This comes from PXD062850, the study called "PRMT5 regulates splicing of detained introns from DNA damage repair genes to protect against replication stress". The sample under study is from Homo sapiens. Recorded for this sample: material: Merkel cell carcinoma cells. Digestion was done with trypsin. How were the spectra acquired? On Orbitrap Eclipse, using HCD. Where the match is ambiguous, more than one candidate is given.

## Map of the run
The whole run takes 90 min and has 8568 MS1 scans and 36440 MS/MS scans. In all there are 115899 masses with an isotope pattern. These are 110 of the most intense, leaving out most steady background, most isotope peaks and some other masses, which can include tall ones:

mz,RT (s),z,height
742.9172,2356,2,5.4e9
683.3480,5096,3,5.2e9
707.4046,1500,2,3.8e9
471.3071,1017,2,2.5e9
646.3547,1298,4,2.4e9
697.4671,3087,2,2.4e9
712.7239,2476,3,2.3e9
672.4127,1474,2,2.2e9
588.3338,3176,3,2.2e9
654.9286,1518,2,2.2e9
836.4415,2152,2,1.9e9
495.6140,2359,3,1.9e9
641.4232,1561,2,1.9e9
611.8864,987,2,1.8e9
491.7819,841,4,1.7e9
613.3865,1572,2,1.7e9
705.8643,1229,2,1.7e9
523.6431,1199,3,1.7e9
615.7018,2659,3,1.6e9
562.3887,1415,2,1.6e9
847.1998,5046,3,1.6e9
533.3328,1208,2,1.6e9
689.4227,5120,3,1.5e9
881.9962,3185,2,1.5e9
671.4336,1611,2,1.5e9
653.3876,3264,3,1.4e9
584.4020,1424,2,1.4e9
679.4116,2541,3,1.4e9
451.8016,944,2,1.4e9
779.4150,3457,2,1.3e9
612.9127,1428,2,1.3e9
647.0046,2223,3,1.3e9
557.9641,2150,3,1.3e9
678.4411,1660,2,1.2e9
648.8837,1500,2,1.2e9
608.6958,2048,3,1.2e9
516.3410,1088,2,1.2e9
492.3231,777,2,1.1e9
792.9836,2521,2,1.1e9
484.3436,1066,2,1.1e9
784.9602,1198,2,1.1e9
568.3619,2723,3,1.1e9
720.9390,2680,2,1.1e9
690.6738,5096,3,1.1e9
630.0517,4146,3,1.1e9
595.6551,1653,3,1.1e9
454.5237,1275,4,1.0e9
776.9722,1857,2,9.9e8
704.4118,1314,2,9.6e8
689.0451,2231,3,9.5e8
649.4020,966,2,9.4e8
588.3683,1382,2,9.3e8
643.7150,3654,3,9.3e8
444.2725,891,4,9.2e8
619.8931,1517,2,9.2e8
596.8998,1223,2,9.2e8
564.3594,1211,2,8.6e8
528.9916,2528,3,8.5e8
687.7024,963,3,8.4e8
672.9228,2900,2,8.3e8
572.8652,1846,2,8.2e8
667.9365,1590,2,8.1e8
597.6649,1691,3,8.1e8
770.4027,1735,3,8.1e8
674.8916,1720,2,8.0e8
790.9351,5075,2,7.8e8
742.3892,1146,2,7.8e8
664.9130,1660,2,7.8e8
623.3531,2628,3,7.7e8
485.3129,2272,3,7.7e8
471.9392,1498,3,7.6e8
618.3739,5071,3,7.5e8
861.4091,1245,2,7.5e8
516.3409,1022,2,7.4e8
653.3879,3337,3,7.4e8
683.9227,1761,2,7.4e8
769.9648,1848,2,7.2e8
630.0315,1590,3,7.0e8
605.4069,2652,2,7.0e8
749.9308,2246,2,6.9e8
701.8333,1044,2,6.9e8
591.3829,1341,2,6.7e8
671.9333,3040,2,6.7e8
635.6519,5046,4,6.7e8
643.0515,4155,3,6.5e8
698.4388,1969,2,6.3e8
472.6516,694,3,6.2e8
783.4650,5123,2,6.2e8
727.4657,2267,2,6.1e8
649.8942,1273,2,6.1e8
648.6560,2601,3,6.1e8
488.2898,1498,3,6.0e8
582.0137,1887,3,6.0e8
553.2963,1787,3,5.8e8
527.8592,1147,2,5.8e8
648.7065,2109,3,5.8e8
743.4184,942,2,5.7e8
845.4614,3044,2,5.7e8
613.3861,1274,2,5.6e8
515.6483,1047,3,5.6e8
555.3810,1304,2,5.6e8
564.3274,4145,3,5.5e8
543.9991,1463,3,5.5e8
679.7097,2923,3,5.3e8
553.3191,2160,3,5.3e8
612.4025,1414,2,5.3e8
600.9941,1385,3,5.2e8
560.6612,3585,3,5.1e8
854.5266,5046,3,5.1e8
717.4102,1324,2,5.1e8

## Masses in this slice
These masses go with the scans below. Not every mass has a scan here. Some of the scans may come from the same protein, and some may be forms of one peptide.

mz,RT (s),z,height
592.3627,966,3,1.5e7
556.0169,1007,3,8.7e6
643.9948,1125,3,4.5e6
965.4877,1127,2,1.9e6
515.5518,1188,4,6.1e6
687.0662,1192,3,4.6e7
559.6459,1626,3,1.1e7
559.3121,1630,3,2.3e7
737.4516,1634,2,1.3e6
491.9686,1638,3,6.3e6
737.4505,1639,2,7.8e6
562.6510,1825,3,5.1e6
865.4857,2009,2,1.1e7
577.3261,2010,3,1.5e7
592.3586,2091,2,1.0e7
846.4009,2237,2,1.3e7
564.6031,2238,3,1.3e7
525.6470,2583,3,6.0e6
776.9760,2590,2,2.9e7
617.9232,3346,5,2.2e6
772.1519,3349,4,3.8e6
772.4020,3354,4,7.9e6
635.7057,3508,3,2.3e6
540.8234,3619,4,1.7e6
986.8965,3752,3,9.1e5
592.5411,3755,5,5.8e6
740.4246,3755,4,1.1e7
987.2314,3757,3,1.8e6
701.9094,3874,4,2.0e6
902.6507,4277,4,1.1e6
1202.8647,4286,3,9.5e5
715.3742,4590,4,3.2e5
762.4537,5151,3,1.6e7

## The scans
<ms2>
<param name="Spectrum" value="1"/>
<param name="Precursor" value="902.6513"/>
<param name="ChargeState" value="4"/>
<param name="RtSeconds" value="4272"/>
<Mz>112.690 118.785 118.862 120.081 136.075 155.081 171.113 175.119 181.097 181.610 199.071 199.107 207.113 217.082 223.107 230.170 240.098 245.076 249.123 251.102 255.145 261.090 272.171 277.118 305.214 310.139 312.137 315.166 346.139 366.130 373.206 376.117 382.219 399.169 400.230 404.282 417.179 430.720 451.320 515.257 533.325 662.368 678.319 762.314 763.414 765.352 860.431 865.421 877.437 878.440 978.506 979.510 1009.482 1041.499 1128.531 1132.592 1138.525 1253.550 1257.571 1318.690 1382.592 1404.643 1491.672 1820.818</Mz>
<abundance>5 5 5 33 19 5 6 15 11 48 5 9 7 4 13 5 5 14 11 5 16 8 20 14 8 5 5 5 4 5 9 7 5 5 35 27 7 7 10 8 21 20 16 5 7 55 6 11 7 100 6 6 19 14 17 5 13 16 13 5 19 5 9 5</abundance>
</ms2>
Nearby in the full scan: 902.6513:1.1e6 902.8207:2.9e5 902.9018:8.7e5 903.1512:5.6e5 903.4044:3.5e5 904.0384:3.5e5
Proposed sequence: [TMTpro]-VEETDMEDEFEQPTMSFESYLSYDQPR picked at isotope +1 [firm, 98%]
Assignments: y1 175.12; y2 272.17; y3 400.23; y4 515.26; y5 678.32; y6 765.35; y8 1041.50; y9 1128.53; y10 1257.57; y11 1404.64; y12 1491.67; y15 1820.82; b1 404.28; b2 533.33; b3 662.37; b4 763.41; b5 878.44; b6 1009.48; b7 1138.53; b8 1253.55; b9 1382.59; y2-NH3 255.15; y3-H2O 382.22; y7-H2O(2+) 430.72; b5-H2O 860.43; int PT-CO 171.11; int PT-H2O 181.10; int TD-H2O 199.07; int PT 199.11; int TD 217.08; int SY-CO 223.11; int ED 245.08; int EF-CO 249.12; int SY 251.10; int ME 261.09; int EF 277.12; int SYD 366.13; int DME 376.12; int PTMS 417.18; immonium F 120.08; immonium Y 136.08; cleaved tag 305.21

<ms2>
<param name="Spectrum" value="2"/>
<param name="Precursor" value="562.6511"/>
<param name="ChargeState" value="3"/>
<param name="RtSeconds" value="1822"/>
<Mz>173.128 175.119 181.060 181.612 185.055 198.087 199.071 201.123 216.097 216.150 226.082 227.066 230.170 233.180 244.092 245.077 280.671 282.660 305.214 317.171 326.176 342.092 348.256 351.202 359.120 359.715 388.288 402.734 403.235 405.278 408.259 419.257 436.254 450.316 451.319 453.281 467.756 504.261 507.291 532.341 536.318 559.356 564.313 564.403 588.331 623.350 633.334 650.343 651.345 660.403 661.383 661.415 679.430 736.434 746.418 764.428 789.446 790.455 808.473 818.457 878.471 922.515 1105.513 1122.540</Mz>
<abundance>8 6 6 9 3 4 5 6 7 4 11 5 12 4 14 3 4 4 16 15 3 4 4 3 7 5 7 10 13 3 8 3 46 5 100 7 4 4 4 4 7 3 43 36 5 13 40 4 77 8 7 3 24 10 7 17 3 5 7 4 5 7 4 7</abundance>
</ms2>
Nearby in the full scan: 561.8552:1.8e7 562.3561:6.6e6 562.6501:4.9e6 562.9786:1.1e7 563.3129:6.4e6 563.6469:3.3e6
Proposed sequence: [TMTpro]-MQSINEDLK[TMTpro] [firm, 99%]
Assignments: y1 451.32; y2 564.40; y3 679.43; y4 808.47; y5 922.52; b1 436.25; b2 564.31; b3 651.35; b4 764.43; b5 878.47; b7 1122.54; y3-H2O 661.42; y4-H2O 790.46; b3-H2O 633.33; b4-H2O 746.42; b7-NH3 1105.51; a1 408.26; a2 536.32; a3 623.35; a4 736.43; int SI-CO 173.13; int QS-H2O 198.09; int SI 201.12; int QS 216.10; int NE-H2O 226.08; int ED-H2O 227.07; int NE 244.09; int ED 245.08; int NED 359.12; cleaved tag 305.21

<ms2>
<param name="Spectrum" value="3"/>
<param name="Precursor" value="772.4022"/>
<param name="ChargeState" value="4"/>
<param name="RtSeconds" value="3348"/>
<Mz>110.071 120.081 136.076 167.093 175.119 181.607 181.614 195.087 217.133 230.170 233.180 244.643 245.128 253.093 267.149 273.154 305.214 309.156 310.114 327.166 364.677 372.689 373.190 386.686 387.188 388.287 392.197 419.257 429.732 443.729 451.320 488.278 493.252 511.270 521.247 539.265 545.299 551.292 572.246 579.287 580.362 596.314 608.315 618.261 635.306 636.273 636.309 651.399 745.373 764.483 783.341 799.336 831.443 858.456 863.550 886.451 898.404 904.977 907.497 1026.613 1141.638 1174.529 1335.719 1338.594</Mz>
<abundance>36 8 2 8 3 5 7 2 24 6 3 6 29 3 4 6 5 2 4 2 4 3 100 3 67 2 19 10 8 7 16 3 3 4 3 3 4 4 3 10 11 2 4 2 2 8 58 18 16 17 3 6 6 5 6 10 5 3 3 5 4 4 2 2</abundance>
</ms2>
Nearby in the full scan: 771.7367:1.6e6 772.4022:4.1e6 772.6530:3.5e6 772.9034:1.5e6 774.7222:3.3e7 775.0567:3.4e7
Proposed sequence: [TMTpro]-NC[Carbamidomethyl]GHIPFFFPTQGHDYVLAEK[TMTpro] picked at isotope +1 [firm, 99%]
Assignments: y1 451.32; y2 580.36; y3 651.40; y4 764.48; y5 863.55; y6 1026.61; y7 1141.64; y9 1335.72; y12(2+) 831.44; y13(2+) 904.98; b1 419.26; b2 579.29; b3 636.31; b4(2+) 387.19; b5 886.45; b5(2+) 443.73; a2 551.29; a3 608.32; a5 858.46; int GH-CO 167.09; int GH 195.09; int PF-CO 217.13; int PF 245.13; int HD 253.09; int PTQ-H2O 309.16; int GHD 310.11; int PTQ 327.17; int PFF 392.20; int PTQGH 521.25; int PFFF 539.27; int PTQGHD 636.27; immonium H 110.07; immonium F 120.08; immonium Y 136.08; cleaved tag 305.21

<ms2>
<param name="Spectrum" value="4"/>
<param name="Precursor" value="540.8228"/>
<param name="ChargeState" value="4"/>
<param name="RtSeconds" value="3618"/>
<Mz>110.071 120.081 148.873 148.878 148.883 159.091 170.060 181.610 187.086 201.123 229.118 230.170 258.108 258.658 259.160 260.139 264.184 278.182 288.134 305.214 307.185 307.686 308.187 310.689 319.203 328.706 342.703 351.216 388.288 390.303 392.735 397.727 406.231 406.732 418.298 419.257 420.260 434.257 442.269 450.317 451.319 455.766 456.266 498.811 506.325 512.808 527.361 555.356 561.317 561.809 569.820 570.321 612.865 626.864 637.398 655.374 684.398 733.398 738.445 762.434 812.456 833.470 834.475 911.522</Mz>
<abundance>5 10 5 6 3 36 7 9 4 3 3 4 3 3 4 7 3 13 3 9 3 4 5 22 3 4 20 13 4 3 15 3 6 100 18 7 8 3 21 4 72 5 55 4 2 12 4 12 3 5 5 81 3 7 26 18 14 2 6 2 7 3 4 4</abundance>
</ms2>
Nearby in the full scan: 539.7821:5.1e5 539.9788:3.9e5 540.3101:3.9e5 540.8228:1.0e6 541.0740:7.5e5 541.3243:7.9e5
Proposed sequence: [TMTpro]-LHEQVLDLGLTWK[TMTpro] [firm, 99%]
Assignments: y1 451.32; y2 637.40; y2(2+) 319.20; y3 738.45; b1 418.30; b2 555.36; b2(2+) 278.18; b3 684.40; b3(2+) 342.70; b4 812.46; b4(2+) 406.73; b5 911.52; b5(2+) 456.27; b6(2+) 512.81; b7(2+) 570.32; b8(2+) 626.86; b9(2+) 655.37; b11(2+) 762.43; y2-NH3(2+) 310.69; b4-H2O(2+) 397.73; b7-H2O(2+) 561.32; b7-NH3(2+) 561.81; a1 390.30; a2 527.36; int LD-CO 201.12; int LD 229.12; int EQ 258.11; int TW-CO 260.14; int TW 288.13; immonium H 110.07; immonium W 159.09; cleaved tag 305.21

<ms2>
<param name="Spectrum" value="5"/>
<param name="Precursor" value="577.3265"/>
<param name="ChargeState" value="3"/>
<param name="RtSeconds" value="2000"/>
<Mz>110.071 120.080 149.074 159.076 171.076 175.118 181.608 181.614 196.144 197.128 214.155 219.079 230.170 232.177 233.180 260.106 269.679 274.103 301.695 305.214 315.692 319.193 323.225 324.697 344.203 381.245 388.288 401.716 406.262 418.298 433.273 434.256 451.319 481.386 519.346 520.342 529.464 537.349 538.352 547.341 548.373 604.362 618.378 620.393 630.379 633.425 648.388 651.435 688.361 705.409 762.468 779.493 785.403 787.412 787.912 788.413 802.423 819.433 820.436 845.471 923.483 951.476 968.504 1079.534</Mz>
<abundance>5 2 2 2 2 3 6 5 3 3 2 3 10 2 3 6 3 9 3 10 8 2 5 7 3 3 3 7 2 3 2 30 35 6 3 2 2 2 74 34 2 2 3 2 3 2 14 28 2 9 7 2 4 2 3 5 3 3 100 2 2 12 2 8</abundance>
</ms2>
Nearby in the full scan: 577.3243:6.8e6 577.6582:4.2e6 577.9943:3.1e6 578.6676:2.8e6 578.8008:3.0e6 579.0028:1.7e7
Proposed sequence: [TMTpro]-ELTGDMQLSK[TMTpro] [firm, 99%]
Assignments: y1 451.32; y2 538.35; y2(2+) 269.68; y3 651.44; y4 779.49; b1 434.26; b2 547.34; b3 648.39; b4 705.41; b5 820.44; b6 951.48; b7 1079.53; y2-H2O 520.34; y3-H2O 633.43; y4-NH3 762.47; y4-H2O(2+) 381.25; b3-H2O 630.38; b5-H2O 802.42; a1 406.26; a2 519.35; a3 620.39; a6 923.48; int TG 159.08; int MQ 260.11; int TGD 274.10; cleaved tag 305.21

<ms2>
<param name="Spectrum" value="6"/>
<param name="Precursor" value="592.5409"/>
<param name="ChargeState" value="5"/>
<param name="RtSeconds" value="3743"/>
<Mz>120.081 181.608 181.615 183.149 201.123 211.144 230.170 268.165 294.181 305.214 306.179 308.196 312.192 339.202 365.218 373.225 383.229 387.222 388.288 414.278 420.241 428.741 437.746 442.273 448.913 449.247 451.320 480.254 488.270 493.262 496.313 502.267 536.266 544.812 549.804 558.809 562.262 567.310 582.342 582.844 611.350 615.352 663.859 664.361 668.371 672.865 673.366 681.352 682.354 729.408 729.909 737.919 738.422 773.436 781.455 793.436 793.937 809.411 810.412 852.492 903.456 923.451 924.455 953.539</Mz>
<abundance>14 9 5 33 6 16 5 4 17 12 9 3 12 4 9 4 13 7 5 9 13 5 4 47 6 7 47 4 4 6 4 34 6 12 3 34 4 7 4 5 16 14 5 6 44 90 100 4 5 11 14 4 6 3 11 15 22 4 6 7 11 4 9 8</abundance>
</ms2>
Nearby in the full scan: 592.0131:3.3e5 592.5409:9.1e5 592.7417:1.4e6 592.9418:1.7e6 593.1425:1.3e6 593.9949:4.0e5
Proposed sequence: [TMTpro]-HPPHTELLDLQPLPITALGC[Carbamidomethyl]K[TMTpro] [firm, 99%]
Assignments: y1 451.32; y2 611.35; y2(2+) 306.18; y3 668.37; y4 781.46; y5 852.49; y6 953.54; y8(2+) 582.34; b1 442.27; b4 773.44; b4(2+) 387.22; b5(2+) 437.75; b6(2+) 502.27; b7(2+) 558.81; b8(2+) 615.35; b9(2+) 672.87; b9(3+) 448.91; b10(2+) 729.41; b11(2+) 793.44; b5-H2O(2+) 428.74; b6-H2O(2+) 493.26; b7-H2O(2+) 549.80; b9-H2O(2+) 663.86; a1 414.28; int PL-CO 183.15; int PL 211.14; int PIT-H2O 294.18; int PLP 308.20; int PIT 312.19; int LQP 339.20; int PITA 383.23; int PITAL 496.31; int PPHTE 562.26; cleaved tag 305.21; b9(3+) isotope 449.25; y8(2+) isotope 582.84; b9-H2O(2+) isotope 664.36; b9(2+) isotope 673.37; b10(2+) isotope 729.91; b11(2+) isotope 793.94

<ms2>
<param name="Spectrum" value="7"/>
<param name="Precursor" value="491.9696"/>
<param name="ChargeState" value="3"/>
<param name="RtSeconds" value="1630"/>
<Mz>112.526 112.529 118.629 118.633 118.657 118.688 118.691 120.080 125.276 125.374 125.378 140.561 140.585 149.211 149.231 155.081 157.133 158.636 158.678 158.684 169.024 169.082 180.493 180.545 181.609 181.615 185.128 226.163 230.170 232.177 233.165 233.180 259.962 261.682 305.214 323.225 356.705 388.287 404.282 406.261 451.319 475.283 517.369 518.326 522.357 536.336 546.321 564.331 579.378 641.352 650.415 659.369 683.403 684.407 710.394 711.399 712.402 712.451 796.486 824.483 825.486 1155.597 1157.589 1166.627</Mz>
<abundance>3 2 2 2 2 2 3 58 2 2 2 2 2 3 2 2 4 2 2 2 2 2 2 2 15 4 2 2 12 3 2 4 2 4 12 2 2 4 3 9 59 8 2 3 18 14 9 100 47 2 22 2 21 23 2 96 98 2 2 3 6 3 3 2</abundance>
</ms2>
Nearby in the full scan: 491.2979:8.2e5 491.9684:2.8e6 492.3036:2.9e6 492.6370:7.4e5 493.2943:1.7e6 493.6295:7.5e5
Proposed sequence: [TMTpro]-TSAFIAGAK[TMTpro] [firm, 99%]
Assignments: y1 451.32; y1(2+) 226.16; y2 522.36; y2(2+) 261.68; y3 579.38; y4 650.42; b1 406.26; b3 564.33; b4 711.40; b5 824.48; b2-H2O 475.28; b3-H2O 546.32; a3 536.34; a4 683.40; a5 796.49; int IA-CO 157.13; int IA 185.13; immonium F 120.08; cleaved tag 305.21

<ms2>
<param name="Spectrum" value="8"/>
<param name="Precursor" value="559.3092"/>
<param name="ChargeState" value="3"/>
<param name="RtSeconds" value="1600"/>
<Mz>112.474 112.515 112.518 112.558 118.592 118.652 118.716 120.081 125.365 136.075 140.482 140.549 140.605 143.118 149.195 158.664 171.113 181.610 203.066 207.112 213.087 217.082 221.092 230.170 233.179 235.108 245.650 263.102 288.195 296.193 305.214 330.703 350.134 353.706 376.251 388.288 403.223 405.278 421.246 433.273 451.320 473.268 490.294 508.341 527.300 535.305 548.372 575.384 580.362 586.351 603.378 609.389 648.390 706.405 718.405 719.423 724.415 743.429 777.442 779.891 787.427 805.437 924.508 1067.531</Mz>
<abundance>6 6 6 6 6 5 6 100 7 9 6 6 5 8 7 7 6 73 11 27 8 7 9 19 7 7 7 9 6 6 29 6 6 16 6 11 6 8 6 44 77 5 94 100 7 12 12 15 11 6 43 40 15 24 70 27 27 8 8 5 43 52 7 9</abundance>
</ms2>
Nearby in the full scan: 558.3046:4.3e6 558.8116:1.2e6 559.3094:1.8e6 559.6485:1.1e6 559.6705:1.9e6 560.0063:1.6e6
Proposed sequence: [TMTpro]-QGLDSFDTGK[TMTpro] [firm, 99%]
Assignments: y1 451.32; y2 508.34; y3 609.39; y4 724.42; b1 433.27; b2 490.29; b3 603.38; b4 718.41; b5 805.44; b7 1067.53; y3-H2O(2+) 296.19; y4-H2O 706.41; y4-H2O(2+) 353.71; b2-NH3 473.27; b3-NH3 586.35; b5-H2O 787.43; a1 405.28; a3 575.38; a5 777.44; int GL-CO 143.12; int GL 171.11; int DS 203.07; int SF-CO 207.11; int DT 217.08; int SF 235.11; int FD 263.10; int DSF 350.13; immonium F 120.08; cleaved tag 305.21

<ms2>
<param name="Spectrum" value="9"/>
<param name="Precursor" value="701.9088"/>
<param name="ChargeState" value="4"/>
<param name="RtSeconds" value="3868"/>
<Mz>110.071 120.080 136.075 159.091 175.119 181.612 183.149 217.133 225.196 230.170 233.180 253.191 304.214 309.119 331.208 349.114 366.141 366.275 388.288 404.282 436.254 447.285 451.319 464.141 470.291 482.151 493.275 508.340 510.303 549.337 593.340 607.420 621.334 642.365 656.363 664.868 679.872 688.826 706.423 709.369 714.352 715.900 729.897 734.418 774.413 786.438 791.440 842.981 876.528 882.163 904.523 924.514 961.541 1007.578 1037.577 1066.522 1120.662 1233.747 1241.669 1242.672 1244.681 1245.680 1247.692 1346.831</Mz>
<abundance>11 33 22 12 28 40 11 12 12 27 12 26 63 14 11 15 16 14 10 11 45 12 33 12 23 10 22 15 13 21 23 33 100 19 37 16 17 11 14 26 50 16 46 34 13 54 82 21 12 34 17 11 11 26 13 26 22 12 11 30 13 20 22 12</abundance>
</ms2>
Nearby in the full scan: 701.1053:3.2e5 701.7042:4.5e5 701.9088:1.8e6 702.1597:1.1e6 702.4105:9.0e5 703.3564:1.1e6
Proposed sequence: [TMTpro]-SK[TMTpro]DEGWFLILGEVDK[TMTpro]R [firm, 99%]
Assignments: y1 175.12; y2 607.42; y2(2+) 304.21; y6 1007.58; y7 1120.66; y8 1233.75; y9 1346.83; b3(2+) 470.29; b6(2+) 656.36; b7(2+) 729.90; b8(2+) 786.44; b9(2+) 842.98; y13-H2O(2+) 924.51; immonium F 120.08; immonium W 159.09

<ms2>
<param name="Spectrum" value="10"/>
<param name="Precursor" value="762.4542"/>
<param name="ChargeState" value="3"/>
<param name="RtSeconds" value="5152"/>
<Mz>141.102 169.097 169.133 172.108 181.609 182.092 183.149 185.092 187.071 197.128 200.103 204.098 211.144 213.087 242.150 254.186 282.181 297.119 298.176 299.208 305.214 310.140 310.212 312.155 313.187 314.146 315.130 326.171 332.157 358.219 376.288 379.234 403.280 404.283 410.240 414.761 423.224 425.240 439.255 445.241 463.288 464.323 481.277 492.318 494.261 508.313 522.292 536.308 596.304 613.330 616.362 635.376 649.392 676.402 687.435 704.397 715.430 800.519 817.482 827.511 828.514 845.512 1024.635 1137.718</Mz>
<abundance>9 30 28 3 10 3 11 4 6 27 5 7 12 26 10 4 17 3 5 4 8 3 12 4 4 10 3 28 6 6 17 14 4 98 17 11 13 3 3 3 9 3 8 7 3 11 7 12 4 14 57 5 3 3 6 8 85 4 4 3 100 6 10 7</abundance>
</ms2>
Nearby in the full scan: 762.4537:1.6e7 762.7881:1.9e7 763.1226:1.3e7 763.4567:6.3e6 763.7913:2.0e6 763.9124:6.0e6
Proposed sequence: [TMTpro]-VPDVLPVLPDLPLPAIQAN [firm, 99%]
Assignments: y2 204.10; y3 332.16; y4 445.24; y6 613.33; b1 404.28; b3 616.36; b4 715.43; b5 828.51; b7 1024.64; b8 1137.72; y2-NH3 187.07; y3-H2O 314.15; y3-NH3 315.13; y6-NH3 596.30; a1 376.29; a4 687.44; a5 800.52; int PA-CO 141.10; int PA 169.10; int PV-CO 169.13; int QA-CO 172.11; int LP-CO 183.15; int PD-CO 185.09; int PV 197.13; int QA 200.10; int LP 211.14; int PD 213.09; int IQ 242.15; int LPA 282.18; int VLP 310.21; int PDV 312.16; int AIQ 313.19; int LPD 326.17; int PLPA 379.23; int PAIQ 410.24; int PDLP 423.22; int PDVL 425.24; int LPDL 439.26; int PAIQA 481.28; int PLPAI 492.32; int PDVLP 522.29; int PDLPL 536.31; int PVLPDL 635.38; cleaved tag 305.21

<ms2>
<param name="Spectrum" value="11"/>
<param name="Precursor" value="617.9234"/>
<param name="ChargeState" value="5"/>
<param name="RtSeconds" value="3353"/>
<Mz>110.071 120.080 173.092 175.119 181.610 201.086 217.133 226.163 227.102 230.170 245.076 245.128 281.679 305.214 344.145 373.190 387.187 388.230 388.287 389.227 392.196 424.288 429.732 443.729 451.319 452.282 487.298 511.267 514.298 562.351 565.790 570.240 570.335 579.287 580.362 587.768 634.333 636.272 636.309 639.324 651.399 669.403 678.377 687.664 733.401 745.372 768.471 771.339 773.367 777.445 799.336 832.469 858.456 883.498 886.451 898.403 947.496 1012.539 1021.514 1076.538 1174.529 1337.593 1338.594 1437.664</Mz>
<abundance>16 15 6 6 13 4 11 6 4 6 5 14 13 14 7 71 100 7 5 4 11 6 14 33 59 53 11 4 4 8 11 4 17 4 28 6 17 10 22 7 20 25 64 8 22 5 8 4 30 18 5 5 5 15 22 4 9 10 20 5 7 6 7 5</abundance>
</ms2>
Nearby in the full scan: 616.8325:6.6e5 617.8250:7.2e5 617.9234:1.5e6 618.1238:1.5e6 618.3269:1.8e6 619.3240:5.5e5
Proposed sequence: [TMTpro]-NC[Carbamidomethyl]GHIPFFFPTQGHDYVLAEK[TMTpro] [good, 90%]
Assignments: y1 451.32; y1(2+) 226.16; y2 580.36; y3 651.40; b2 579.29; b3 636.31; b4 773.37; b4(2+) 387.19; b5 886.45; b5(2+) 443.73; b7(2+) 565.79; b8(2+) 639.32; y2-H2O 562.35; y2-H2O(2+) 281.68; a4 745.37; a5 858.46; int AE-CO 173.09; int AE 201.09; int PF-CO 217.13; int PF 245.13; int PFF 392.20; int PTQGHD 636.27; immonium H 110.07; immonium F 120.08; cleaved tag 305.21
Probably mixed in: [TMTpro]-FPEVEDVVM[Oxidation]VNVR (3+), giving y1 175.12; y3 388.23; y4 487.30; y5 634.33; b3 678.38; y6 733.40; b4 777.45; y7 832.47; y8 947.50; b6 1021.51; y9 1076.54

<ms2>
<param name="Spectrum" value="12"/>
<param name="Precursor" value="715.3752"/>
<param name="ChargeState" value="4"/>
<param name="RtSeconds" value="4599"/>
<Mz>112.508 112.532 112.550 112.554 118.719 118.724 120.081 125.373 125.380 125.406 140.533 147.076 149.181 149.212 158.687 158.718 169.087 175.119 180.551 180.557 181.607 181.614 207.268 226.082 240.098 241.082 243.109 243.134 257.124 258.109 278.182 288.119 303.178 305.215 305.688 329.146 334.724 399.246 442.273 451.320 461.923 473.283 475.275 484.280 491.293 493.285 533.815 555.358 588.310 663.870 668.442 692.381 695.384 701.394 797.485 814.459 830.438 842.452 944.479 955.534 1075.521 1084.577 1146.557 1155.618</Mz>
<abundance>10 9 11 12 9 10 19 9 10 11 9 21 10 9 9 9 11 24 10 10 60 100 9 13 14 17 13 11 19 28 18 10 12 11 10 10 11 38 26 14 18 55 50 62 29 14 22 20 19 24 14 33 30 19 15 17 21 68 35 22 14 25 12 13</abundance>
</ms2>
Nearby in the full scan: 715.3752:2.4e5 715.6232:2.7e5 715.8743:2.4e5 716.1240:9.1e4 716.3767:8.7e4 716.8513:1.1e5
Proposed sequence: [TMTpro]-HLLESTVNQGLSEAMNELDAVQR [firm, 99%]
Assignments: y1 175.12; y2 303.18; y4 473.28; y5 588.31; y6 701.39; y7 830.44; y8 944.48; y9 1075.52; y10 1146.56; b1 442.27; b2 555.36; b2(2+) 278.18; b3 668.44; b3(2+) 334.72; b4 797.49; b4(2+) 399.25; b6(2+) 493.29; b9(2+) 663.87; b10(2+) 692.38; b6-H2O(2+) 484.28; b7-H2O(2+) 533.82; int SEA 288.12; cleaved tag 305.22

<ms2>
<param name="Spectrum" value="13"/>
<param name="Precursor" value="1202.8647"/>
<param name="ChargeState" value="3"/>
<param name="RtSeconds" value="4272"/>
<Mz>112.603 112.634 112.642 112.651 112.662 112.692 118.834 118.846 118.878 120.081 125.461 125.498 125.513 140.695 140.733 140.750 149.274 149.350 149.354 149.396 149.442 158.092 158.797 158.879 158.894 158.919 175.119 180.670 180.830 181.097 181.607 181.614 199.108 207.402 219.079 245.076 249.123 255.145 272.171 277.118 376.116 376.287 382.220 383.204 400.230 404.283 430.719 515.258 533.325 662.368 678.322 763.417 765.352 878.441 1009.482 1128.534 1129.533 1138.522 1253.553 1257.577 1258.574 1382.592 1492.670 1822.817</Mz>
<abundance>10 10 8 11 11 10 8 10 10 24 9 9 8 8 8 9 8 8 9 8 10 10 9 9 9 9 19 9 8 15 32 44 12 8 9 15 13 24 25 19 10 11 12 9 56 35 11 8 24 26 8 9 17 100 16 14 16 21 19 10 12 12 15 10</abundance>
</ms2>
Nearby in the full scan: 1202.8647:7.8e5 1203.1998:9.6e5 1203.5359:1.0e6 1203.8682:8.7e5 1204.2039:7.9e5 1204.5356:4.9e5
Proposed sequence: [TMTpro]-VEETDMEDEFEQPTMSFESYLSYDQPR [firm, 98%]
Assignments: y1 175.12; y2 272.17; y3 400.23; y4 515.26; y5 678.32; y6 765.35; y9 1128.53; y10 1257.58; b1 404.28; b2 533.33; b3 662.37; b4 763.42; b5 878.44; b6 1009.48; b7 1138.52; b8 1253.55; b9 1382.59; y1-NH3 158.09; y2-NH3 255.15; y3-H2O 382.22; y3-NH3 383.20; y7-H2O(2+) 430.72; a1 376.29; int PT-H2O 181.10; int PT 199.11; int MS 219.08; int ED 245.08; int EF-CO 249.12; int EF 277.12; int DME 376.12; immonium F 120.08; y9 isotope 1129.53; y10 isotope 1258.57

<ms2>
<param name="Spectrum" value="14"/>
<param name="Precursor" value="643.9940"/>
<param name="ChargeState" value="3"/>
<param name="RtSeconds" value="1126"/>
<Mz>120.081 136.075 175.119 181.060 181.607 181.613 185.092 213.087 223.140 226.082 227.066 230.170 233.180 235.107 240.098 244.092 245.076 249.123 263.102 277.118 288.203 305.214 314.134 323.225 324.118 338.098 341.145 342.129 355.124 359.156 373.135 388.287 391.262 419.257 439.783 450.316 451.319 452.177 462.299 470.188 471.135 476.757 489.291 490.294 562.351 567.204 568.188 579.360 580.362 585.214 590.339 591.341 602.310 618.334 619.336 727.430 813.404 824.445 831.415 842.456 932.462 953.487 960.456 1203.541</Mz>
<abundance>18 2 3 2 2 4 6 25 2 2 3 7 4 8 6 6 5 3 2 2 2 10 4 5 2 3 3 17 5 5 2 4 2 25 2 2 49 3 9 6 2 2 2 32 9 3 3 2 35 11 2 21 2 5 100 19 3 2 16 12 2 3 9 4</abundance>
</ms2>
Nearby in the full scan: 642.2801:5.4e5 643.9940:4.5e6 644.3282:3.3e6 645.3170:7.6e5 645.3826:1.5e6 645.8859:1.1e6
Proposed sequence: [TMTpro]-NAEPDEQDFEK[TMTpro] [firm, 99%]
Assignments: y1 451.32; y2 580.36; y3 727.43; y4 842.46; b1 419.26; b2 490.29; b3 619.34; b5 831.42; b6 960.46; b8 1203.54; y2-H2O 562.35; y4-H2O 824.45; y5-NH3 953.49; y5-H2O(2+) 476.76; b3-NH3 602.31; b5-H2O 813.40; a1 391.26; a2 462.30; a3 591.34; a6 932.46; int PD-CO 185.09; int PD 213.09; int DE-H2O 227.07; int DF-CO 235.11; int QD 244.09; int DE 245.08; int FE-CO 249.12; int DF 263.10; int FE 277.12; int EPD-H2O 324.12; int EPD 342.13; int DEQ-H2O 355.12; int DEQ 373.14; int PDEQ 470.19; int PDEQD 585.21; immonium F 120.08; cleaved tag 305.21

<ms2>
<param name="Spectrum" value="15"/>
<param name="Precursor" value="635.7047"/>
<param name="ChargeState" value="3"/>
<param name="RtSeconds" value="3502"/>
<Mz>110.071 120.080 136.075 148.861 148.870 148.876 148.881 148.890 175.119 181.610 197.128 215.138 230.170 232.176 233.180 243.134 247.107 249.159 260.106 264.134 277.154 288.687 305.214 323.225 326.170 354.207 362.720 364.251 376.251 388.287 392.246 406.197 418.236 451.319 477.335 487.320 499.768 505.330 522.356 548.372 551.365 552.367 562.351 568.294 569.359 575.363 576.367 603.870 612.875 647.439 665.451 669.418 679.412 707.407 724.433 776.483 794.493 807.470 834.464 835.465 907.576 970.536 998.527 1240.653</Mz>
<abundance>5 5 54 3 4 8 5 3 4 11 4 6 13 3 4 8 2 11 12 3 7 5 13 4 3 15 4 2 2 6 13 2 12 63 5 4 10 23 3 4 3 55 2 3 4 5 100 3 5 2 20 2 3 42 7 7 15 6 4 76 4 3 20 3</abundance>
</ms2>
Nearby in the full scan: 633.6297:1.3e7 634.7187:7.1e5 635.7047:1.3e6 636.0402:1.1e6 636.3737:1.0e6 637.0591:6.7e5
Proposed sequence: [TMTpro]-SIAMQYLELTK[TMTpro] [firm, 99%]
Assignments: y1 451.32; y2 552.37; y3 665.45; y4 794.49; y5 907.58; b1 392.25; b2 505.33; b3 576.37; b4 707.41; b5 835.47; b6 998.53; b8 1240.65; y3-H2O 647.44; y4-H2O 776.48; b2-H2O 487.32; a1 364.25; a2 477.34; a3 548.37; a4 679.41; a5 807.47; a6 970.54; int LT-H2O 197.13; int LT 215.14; int LE 243.13; int YL-CO 249.16; int MQ 260.11; int YL 277.15; int YLE 406.20; immonium Y 136.08; cleaved tag 305.21

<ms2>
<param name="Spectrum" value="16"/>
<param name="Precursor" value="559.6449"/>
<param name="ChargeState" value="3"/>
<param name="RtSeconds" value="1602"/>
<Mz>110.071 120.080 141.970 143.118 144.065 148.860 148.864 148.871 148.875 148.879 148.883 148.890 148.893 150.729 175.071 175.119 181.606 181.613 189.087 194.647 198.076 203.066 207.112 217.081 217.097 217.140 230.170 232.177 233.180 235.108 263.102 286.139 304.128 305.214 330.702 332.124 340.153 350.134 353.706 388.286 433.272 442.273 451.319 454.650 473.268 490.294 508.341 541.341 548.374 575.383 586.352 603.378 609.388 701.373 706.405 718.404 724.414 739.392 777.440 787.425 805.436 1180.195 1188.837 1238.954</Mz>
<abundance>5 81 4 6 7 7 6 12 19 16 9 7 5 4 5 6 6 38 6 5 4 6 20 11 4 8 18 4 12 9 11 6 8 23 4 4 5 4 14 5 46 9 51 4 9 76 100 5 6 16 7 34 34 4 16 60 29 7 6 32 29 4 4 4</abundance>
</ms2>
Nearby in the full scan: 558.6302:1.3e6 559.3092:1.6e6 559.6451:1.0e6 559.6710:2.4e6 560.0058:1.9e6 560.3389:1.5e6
Proposed sequence: [TMTpro]-QGLDSFDTGK[TMTpro] picked at isotope +1 [firm, 99%]
Assignments: y1 451.32; y2 508.34; y3 609.39; y4 724.41; b1 433.27; b2 490.29; b3 603.38; b4 718.40; b5 805.44; y4-H2O 706.41; y4-H2O(2+) 353.71; b2-NH3 473.27; b3-NH3 586.35; b4-NH3 701.37; b5-H2O 787.43; a3 575.38; a5 777.44; int DS-CO 175.07; int DT-CO 189.09; int DS 203.07; int SF-CO 207.11; int DT 217.08; int SF-H2O 217.10; int SF 235.11; int FD 263.10; int GLD 286.14; int DSF-H2O 332.12; int DSF 350.13; immonium F 120.08; cleaved tag 305.21

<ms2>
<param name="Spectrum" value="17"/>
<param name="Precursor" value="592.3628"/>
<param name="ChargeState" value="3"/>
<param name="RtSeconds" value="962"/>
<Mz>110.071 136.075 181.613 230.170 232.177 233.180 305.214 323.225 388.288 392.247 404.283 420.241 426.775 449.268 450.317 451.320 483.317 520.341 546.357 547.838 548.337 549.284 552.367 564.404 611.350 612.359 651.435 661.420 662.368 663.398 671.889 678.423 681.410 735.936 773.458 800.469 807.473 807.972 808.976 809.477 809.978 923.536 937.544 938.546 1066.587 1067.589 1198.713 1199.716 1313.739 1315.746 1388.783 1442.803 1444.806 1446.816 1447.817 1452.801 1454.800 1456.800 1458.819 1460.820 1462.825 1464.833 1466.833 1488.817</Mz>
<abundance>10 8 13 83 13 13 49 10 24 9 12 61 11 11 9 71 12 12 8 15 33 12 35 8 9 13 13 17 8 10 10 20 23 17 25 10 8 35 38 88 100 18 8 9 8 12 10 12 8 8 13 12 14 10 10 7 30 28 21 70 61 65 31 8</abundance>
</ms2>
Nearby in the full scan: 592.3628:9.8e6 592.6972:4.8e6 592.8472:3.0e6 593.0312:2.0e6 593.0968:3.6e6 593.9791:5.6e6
Proposed sequence: [TMTpro]-DK[TMTpro]LEETK[TMTpro] [firm, 99%]
Assignments: y1 451.32; y2 552.37; y3 681.41; y5 923.54; y6(2+) 678.42; b1 420.24; b2(2+) 426.78; b3(2+) 483.32; b4(2+) 547.84; b5(2+) 612.36; y3-H2O 663.40; a1 392.25; cleaved tag 305.21

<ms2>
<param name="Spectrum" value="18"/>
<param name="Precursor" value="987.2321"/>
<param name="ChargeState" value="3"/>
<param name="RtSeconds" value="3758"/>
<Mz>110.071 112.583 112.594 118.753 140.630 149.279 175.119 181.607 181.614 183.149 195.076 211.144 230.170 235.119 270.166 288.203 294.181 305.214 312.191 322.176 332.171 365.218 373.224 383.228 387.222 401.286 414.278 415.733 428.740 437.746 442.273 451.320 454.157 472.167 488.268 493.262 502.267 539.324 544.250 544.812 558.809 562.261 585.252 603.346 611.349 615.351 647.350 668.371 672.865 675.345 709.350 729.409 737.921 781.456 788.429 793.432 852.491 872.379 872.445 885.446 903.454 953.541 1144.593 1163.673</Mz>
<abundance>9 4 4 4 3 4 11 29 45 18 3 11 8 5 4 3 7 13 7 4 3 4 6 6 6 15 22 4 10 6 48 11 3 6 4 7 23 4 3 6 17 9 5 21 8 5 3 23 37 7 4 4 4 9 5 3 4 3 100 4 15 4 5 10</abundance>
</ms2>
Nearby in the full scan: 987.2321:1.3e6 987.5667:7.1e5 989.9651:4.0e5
Proposed sequence: [TMTpro]-HPPHTELLDLQPLPITALGC[Carbamidomethyl]K[TMTpro] picked at isotope +1 [firm, 99%]
Assignments: y1 451.32; y2 611.35; y3 668.37; y4 781.46; y5 852.49; y6 953.54; y8 1163.67; b1 442.27; b2 539.32; b2(2+) 270.17; b4(2+) 387.22; b5(2+) 437.75; b6(2+) 502.27; b7(2+) 558.81; b8(2+) 615.35; b9(2+) 672.87; b10(2+) 729.41; b11(2+) 793.43; b5-H2O(2+) 428.74; b6-H2O(2+) 493.26; a1 414.28; int PIT-H2O 294.18; int PIT 312.19; int PPH 332.17; int PITA 383.23; int PPHTE 562.26; int PPHTEL 675.35; immonium H 110.07; cleaved tag 305.21

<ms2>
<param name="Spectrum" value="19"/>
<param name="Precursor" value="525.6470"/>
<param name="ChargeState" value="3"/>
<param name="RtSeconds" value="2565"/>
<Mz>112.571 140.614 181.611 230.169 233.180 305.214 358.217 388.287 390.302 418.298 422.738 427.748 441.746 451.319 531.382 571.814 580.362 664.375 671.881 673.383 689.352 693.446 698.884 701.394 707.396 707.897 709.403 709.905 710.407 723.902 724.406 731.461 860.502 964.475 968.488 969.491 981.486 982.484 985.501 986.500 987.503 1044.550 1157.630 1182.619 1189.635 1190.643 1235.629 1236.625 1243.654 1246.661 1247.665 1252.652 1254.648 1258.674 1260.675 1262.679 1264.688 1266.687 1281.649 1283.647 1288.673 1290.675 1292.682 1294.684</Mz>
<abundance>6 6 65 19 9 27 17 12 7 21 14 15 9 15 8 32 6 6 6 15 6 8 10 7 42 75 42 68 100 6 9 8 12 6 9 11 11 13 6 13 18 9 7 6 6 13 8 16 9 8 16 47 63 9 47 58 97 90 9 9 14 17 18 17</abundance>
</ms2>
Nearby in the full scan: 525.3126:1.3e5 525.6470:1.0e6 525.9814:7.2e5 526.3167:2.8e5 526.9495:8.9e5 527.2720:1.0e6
Proposed sequence: [TMTpro]-LLAEEIEK[TMTpro] and a sodium ion in place of a proton (+21.982 Da), position not fixed by the fragments [tentative, 40%]
Assignments: y1 451.32; y2 580.36; y3 693.45; y4(2+) 422.74; y6 1044.55; y7 1157.63; b1 418.30; b2 531.38; b4 731.46; a1 390.30; cleaved tag 305.21

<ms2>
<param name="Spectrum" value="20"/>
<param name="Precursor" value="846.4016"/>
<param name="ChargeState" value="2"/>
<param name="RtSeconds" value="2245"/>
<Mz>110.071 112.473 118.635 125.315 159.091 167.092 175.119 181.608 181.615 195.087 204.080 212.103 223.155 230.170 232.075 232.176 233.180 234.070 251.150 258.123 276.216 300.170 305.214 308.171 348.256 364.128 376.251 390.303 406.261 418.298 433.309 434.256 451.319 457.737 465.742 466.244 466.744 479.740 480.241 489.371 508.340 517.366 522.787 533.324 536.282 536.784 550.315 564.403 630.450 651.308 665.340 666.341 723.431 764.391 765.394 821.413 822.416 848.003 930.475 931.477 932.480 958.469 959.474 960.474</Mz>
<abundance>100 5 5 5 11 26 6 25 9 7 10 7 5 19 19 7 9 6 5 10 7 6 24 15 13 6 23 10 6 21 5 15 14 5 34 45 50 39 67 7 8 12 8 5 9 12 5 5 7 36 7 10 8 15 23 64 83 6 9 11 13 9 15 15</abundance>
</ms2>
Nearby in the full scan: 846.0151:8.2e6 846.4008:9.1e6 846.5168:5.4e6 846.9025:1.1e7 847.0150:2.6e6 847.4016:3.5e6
Proposed sequence: [TMTpro]-AC[Carbamidomethyl]DLGHIWAC[Carbamidomethyl]AN [firm, 99%]
Assignments: y3 364.13; b1 376.25; b2 536.28; b3 651.31; b4 764.39; b5 821.41; b6 958.47; b6(2+) 479.74; a1 348.26; a6 930.48; int LGH 308.17; immonium H 110.07; immonium W 159.09; cleaved tag 305.21

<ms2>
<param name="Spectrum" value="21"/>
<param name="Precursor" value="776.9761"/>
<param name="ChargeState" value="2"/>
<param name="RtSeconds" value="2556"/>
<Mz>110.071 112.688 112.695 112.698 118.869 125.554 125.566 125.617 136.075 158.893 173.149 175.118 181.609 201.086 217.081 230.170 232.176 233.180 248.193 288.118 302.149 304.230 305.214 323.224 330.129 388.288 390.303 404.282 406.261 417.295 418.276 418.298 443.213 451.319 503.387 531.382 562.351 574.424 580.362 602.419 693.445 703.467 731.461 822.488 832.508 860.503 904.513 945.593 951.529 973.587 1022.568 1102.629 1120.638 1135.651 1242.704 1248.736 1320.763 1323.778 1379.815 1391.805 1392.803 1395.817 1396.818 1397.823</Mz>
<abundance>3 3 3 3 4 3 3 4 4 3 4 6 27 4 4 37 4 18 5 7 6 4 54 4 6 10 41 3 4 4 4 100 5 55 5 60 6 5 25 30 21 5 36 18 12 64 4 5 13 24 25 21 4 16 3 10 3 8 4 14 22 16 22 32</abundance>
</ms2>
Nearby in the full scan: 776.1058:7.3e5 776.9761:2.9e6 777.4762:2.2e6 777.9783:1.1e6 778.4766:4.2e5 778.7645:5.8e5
Proposed sequence: [TMTpro]-LLAEEIEK[TMTpro] [firm, 99%]
Assignments: y1 451.32; y2 580.36; y3 693.45; y4 822.49; y5 951.53; y6 1022.57; y7 1135.65; b1 418.30; b2 531.38; b3 602.42; b4 731.46; b5 860.50; b6 973.59; b7 1102.63; y2-H2O 562.35; a1 390.30; a2 503.39; a3 574.42; a4 703.47; a5 832.51; a6 945.59; int AE 201.09; int AEE 330.13; int LAEE 443.21; cleaved tag 305.21

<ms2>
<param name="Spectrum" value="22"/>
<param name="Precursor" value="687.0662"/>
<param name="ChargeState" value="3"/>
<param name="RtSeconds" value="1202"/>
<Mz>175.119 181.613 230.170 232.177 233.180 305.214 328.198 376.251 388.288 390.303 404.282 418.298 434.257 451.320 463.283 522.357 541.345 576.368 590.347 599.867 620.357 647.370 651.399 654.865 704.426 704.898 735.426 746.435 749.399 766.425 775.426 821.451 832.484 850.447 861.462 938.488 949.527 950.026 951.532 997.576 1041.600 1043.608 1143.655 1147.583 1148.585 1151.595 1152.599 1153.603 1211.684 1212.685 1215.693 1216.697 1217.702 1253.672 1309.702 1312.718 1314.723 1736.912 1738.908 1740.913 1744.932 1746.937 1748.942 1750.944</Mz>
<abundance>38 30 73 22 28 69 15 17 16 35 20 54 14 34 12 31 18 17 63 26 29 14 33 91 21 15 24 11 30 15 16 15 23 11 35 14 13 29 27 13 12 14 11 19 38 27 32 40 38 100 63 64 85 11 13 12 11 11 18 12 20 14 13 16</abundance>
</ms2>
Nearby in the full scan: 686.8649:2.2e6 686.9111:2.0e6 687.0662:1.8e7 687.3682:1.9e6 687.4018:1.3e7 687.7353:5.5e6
Proposed sequence: [TMTpro]-LGDGVDK[TMTpro]DEAK[TMTpro] [firm, 99%]
Assignments: y1 451.32; y2 522.36; y3 651.40; y4 766.43; y5(2+) 599.87; y8(2+) 735.43; y10(2+) 821.45; b1 418.30; b3 590.35; b4 647.37; b5 746.44; b6 861.46; b8(2+) 704.90; y4-NH3 749.40; a1 390.30; int GVDK[TMTpro] 704.43; cleaved tag 305.21

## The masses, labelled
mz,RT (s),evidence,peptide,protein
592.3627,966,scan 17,[TMTpro]-DK[TMTpro]LEETK[TMTpro],SERPINB5
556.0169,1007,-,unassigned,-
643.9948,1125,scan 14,[TMTpro]-NAEPDEQDFEK[TMTpro],ELOA
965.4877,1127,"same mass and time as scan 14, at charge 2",[TMTpro]-NAEPDEQDFEK[TMTpro],ELOA
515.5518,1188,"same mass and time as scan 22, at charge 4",[TMTpro]-LGDGVDK[TMTpro]DEAK[TMTpro],COA7
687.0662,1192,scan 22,[TMTpro]-LGDGVDK[TMTpro]DEAK[TMTpro],COA7
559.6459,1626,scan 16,[TMTpro]-QGLDSFDTGK[TMTpro] picked at isotope +1,ELOA
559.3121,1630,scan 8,[TMTpro]-QGLDSFDTGK[TMTpro],ELOA
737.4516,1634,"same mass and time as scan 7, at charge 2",[TMTpro]-TSAFIAGAK[TMTpro],ASCC3
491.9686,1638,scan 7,[TMTpro]-TSAFIAGAK[TMTpro],ASCC3
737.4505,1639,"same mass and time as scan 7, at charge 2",[TMTpro]-TSAFIAGAK[TMTpro],ASCC3
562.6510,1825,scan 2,[TMTpro]-MQSINEDLK[TMTpro],ASCC3
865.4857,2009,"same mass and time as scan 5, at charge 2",[TMTpro]-ELTGDMQLSK[TMTpro],ASCC3
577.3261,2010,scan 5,[TMTpro]-ELTGDMQLSK[TMTpro],ASCC3
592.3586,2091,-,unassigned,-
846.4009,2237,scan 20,[TMTpro]-AC[Carbamidomethyl]DLGHIWAC[Carbamidomethyl]AN,COA7
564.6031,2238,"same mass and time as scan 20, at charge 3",[TMTpro]-AC[Carbamidomethyl]DLGHIWAC[Carbamidomethyl]AN,COA7
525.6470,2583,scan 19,"[TMTpro]-LLAEEIEK[TMTpro] plus a sodium ion in place of a proton (+21.982 Da), site not determined (only a guess)","KHDRBS2, if the peptide is right"
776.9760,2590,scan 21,[TMTpro]-LLAEEIEK[TMTpro],KHDRBS2
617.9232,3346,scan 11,[TMTpro]-NC[Carbamidomethyl]GHIPFFFPTQGHDYVLAEK[TMTpro],ASCC3
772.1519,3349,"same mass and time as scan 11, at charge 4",[TMTpro]-NC[Carbamidomethyl]GHIPFFFPTQGHDYVLAEK[TMTpro],ASCC3
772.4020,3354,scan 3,[TMTpro]-NC[Carbamidomethyl]GHIPFFFPTQGHDYVLAEK[TMTpro] picked at isotope +1,ASCC3
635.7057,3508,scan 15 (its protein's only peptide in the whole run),[TMTpro]-SIAMQYLELTK[TMTpro],VWA8 (rests on one peptide)
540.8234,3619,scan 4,[TMTpro]-LHEQVLDLGLTWK[TMTpro],ASCC3
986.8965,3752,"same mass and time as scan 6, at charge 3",[TMTpro]-HPPHTELLDLQPLPITALGC[Carbamidomethyl]K[TMTpro],ASCC3
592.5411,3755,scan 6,[TMTpro]-HPPHTELLDLQPLPITALGC[Carbamidomethyl]K[TMTpro],ASCC3
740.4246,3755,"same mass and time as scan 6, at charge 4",[TMTpro]-HPPHTELLDLQPLPITALGC[Carbamidomethyl]K[TMTpro],ASCC3
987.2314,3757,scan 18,[TMTpro]-HPPHTELLDLQPLPITALGC[Carbamidomethyl]K[TMTpro] picked at isotope +1,ASCC3
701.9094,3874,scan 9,[TMTpro]-SK[TMTpro]DEGWFLILGEVDK[TMTpro]R,ASCC3
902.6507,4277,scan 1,[TMTpro]-VEETDMEDEFEQPTMSFESYLSYDQPR picked at isotope +1,ELOA
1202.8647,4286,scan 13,[TMTpro]-VEETDMEDEFEQPTMSFESYLSYDQPR,ELOA
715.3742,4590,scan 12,[TMTpro]-HLLESTVNQGLSEAMNELDAVQR,NDC80
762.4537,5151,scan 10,[TMTpro]-VPDVLPVLPDLPLPAIQAN,ELOA

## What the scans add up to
- Scans 1, 8, 10, 13, 14 and 16: 4 peptides of Elongin-A (ELOA, Q14241). These scans cover residues 81-91, 343-352, 391-417 and 476-494 of its 772 residues.
- Scans 2, 3, 4, 5, 6, 7, 9, 11 and 18: 7 peptides of Activating signal cointegrator 1 complex subunit 3 (ASCC3, Q8N3C0). These scans cover residues 36-48, 63-71, 415-423, 563-572, 741-761, 1296-1316 and 2110-2125 of its 2202 residues.
- Scans 20 and 22: 2 peptides of Cytochrome c oxidase assembly factor 7 (COA7, Q96BR5). These scans cover residues 178-189 and 196-206 of its 231 residues.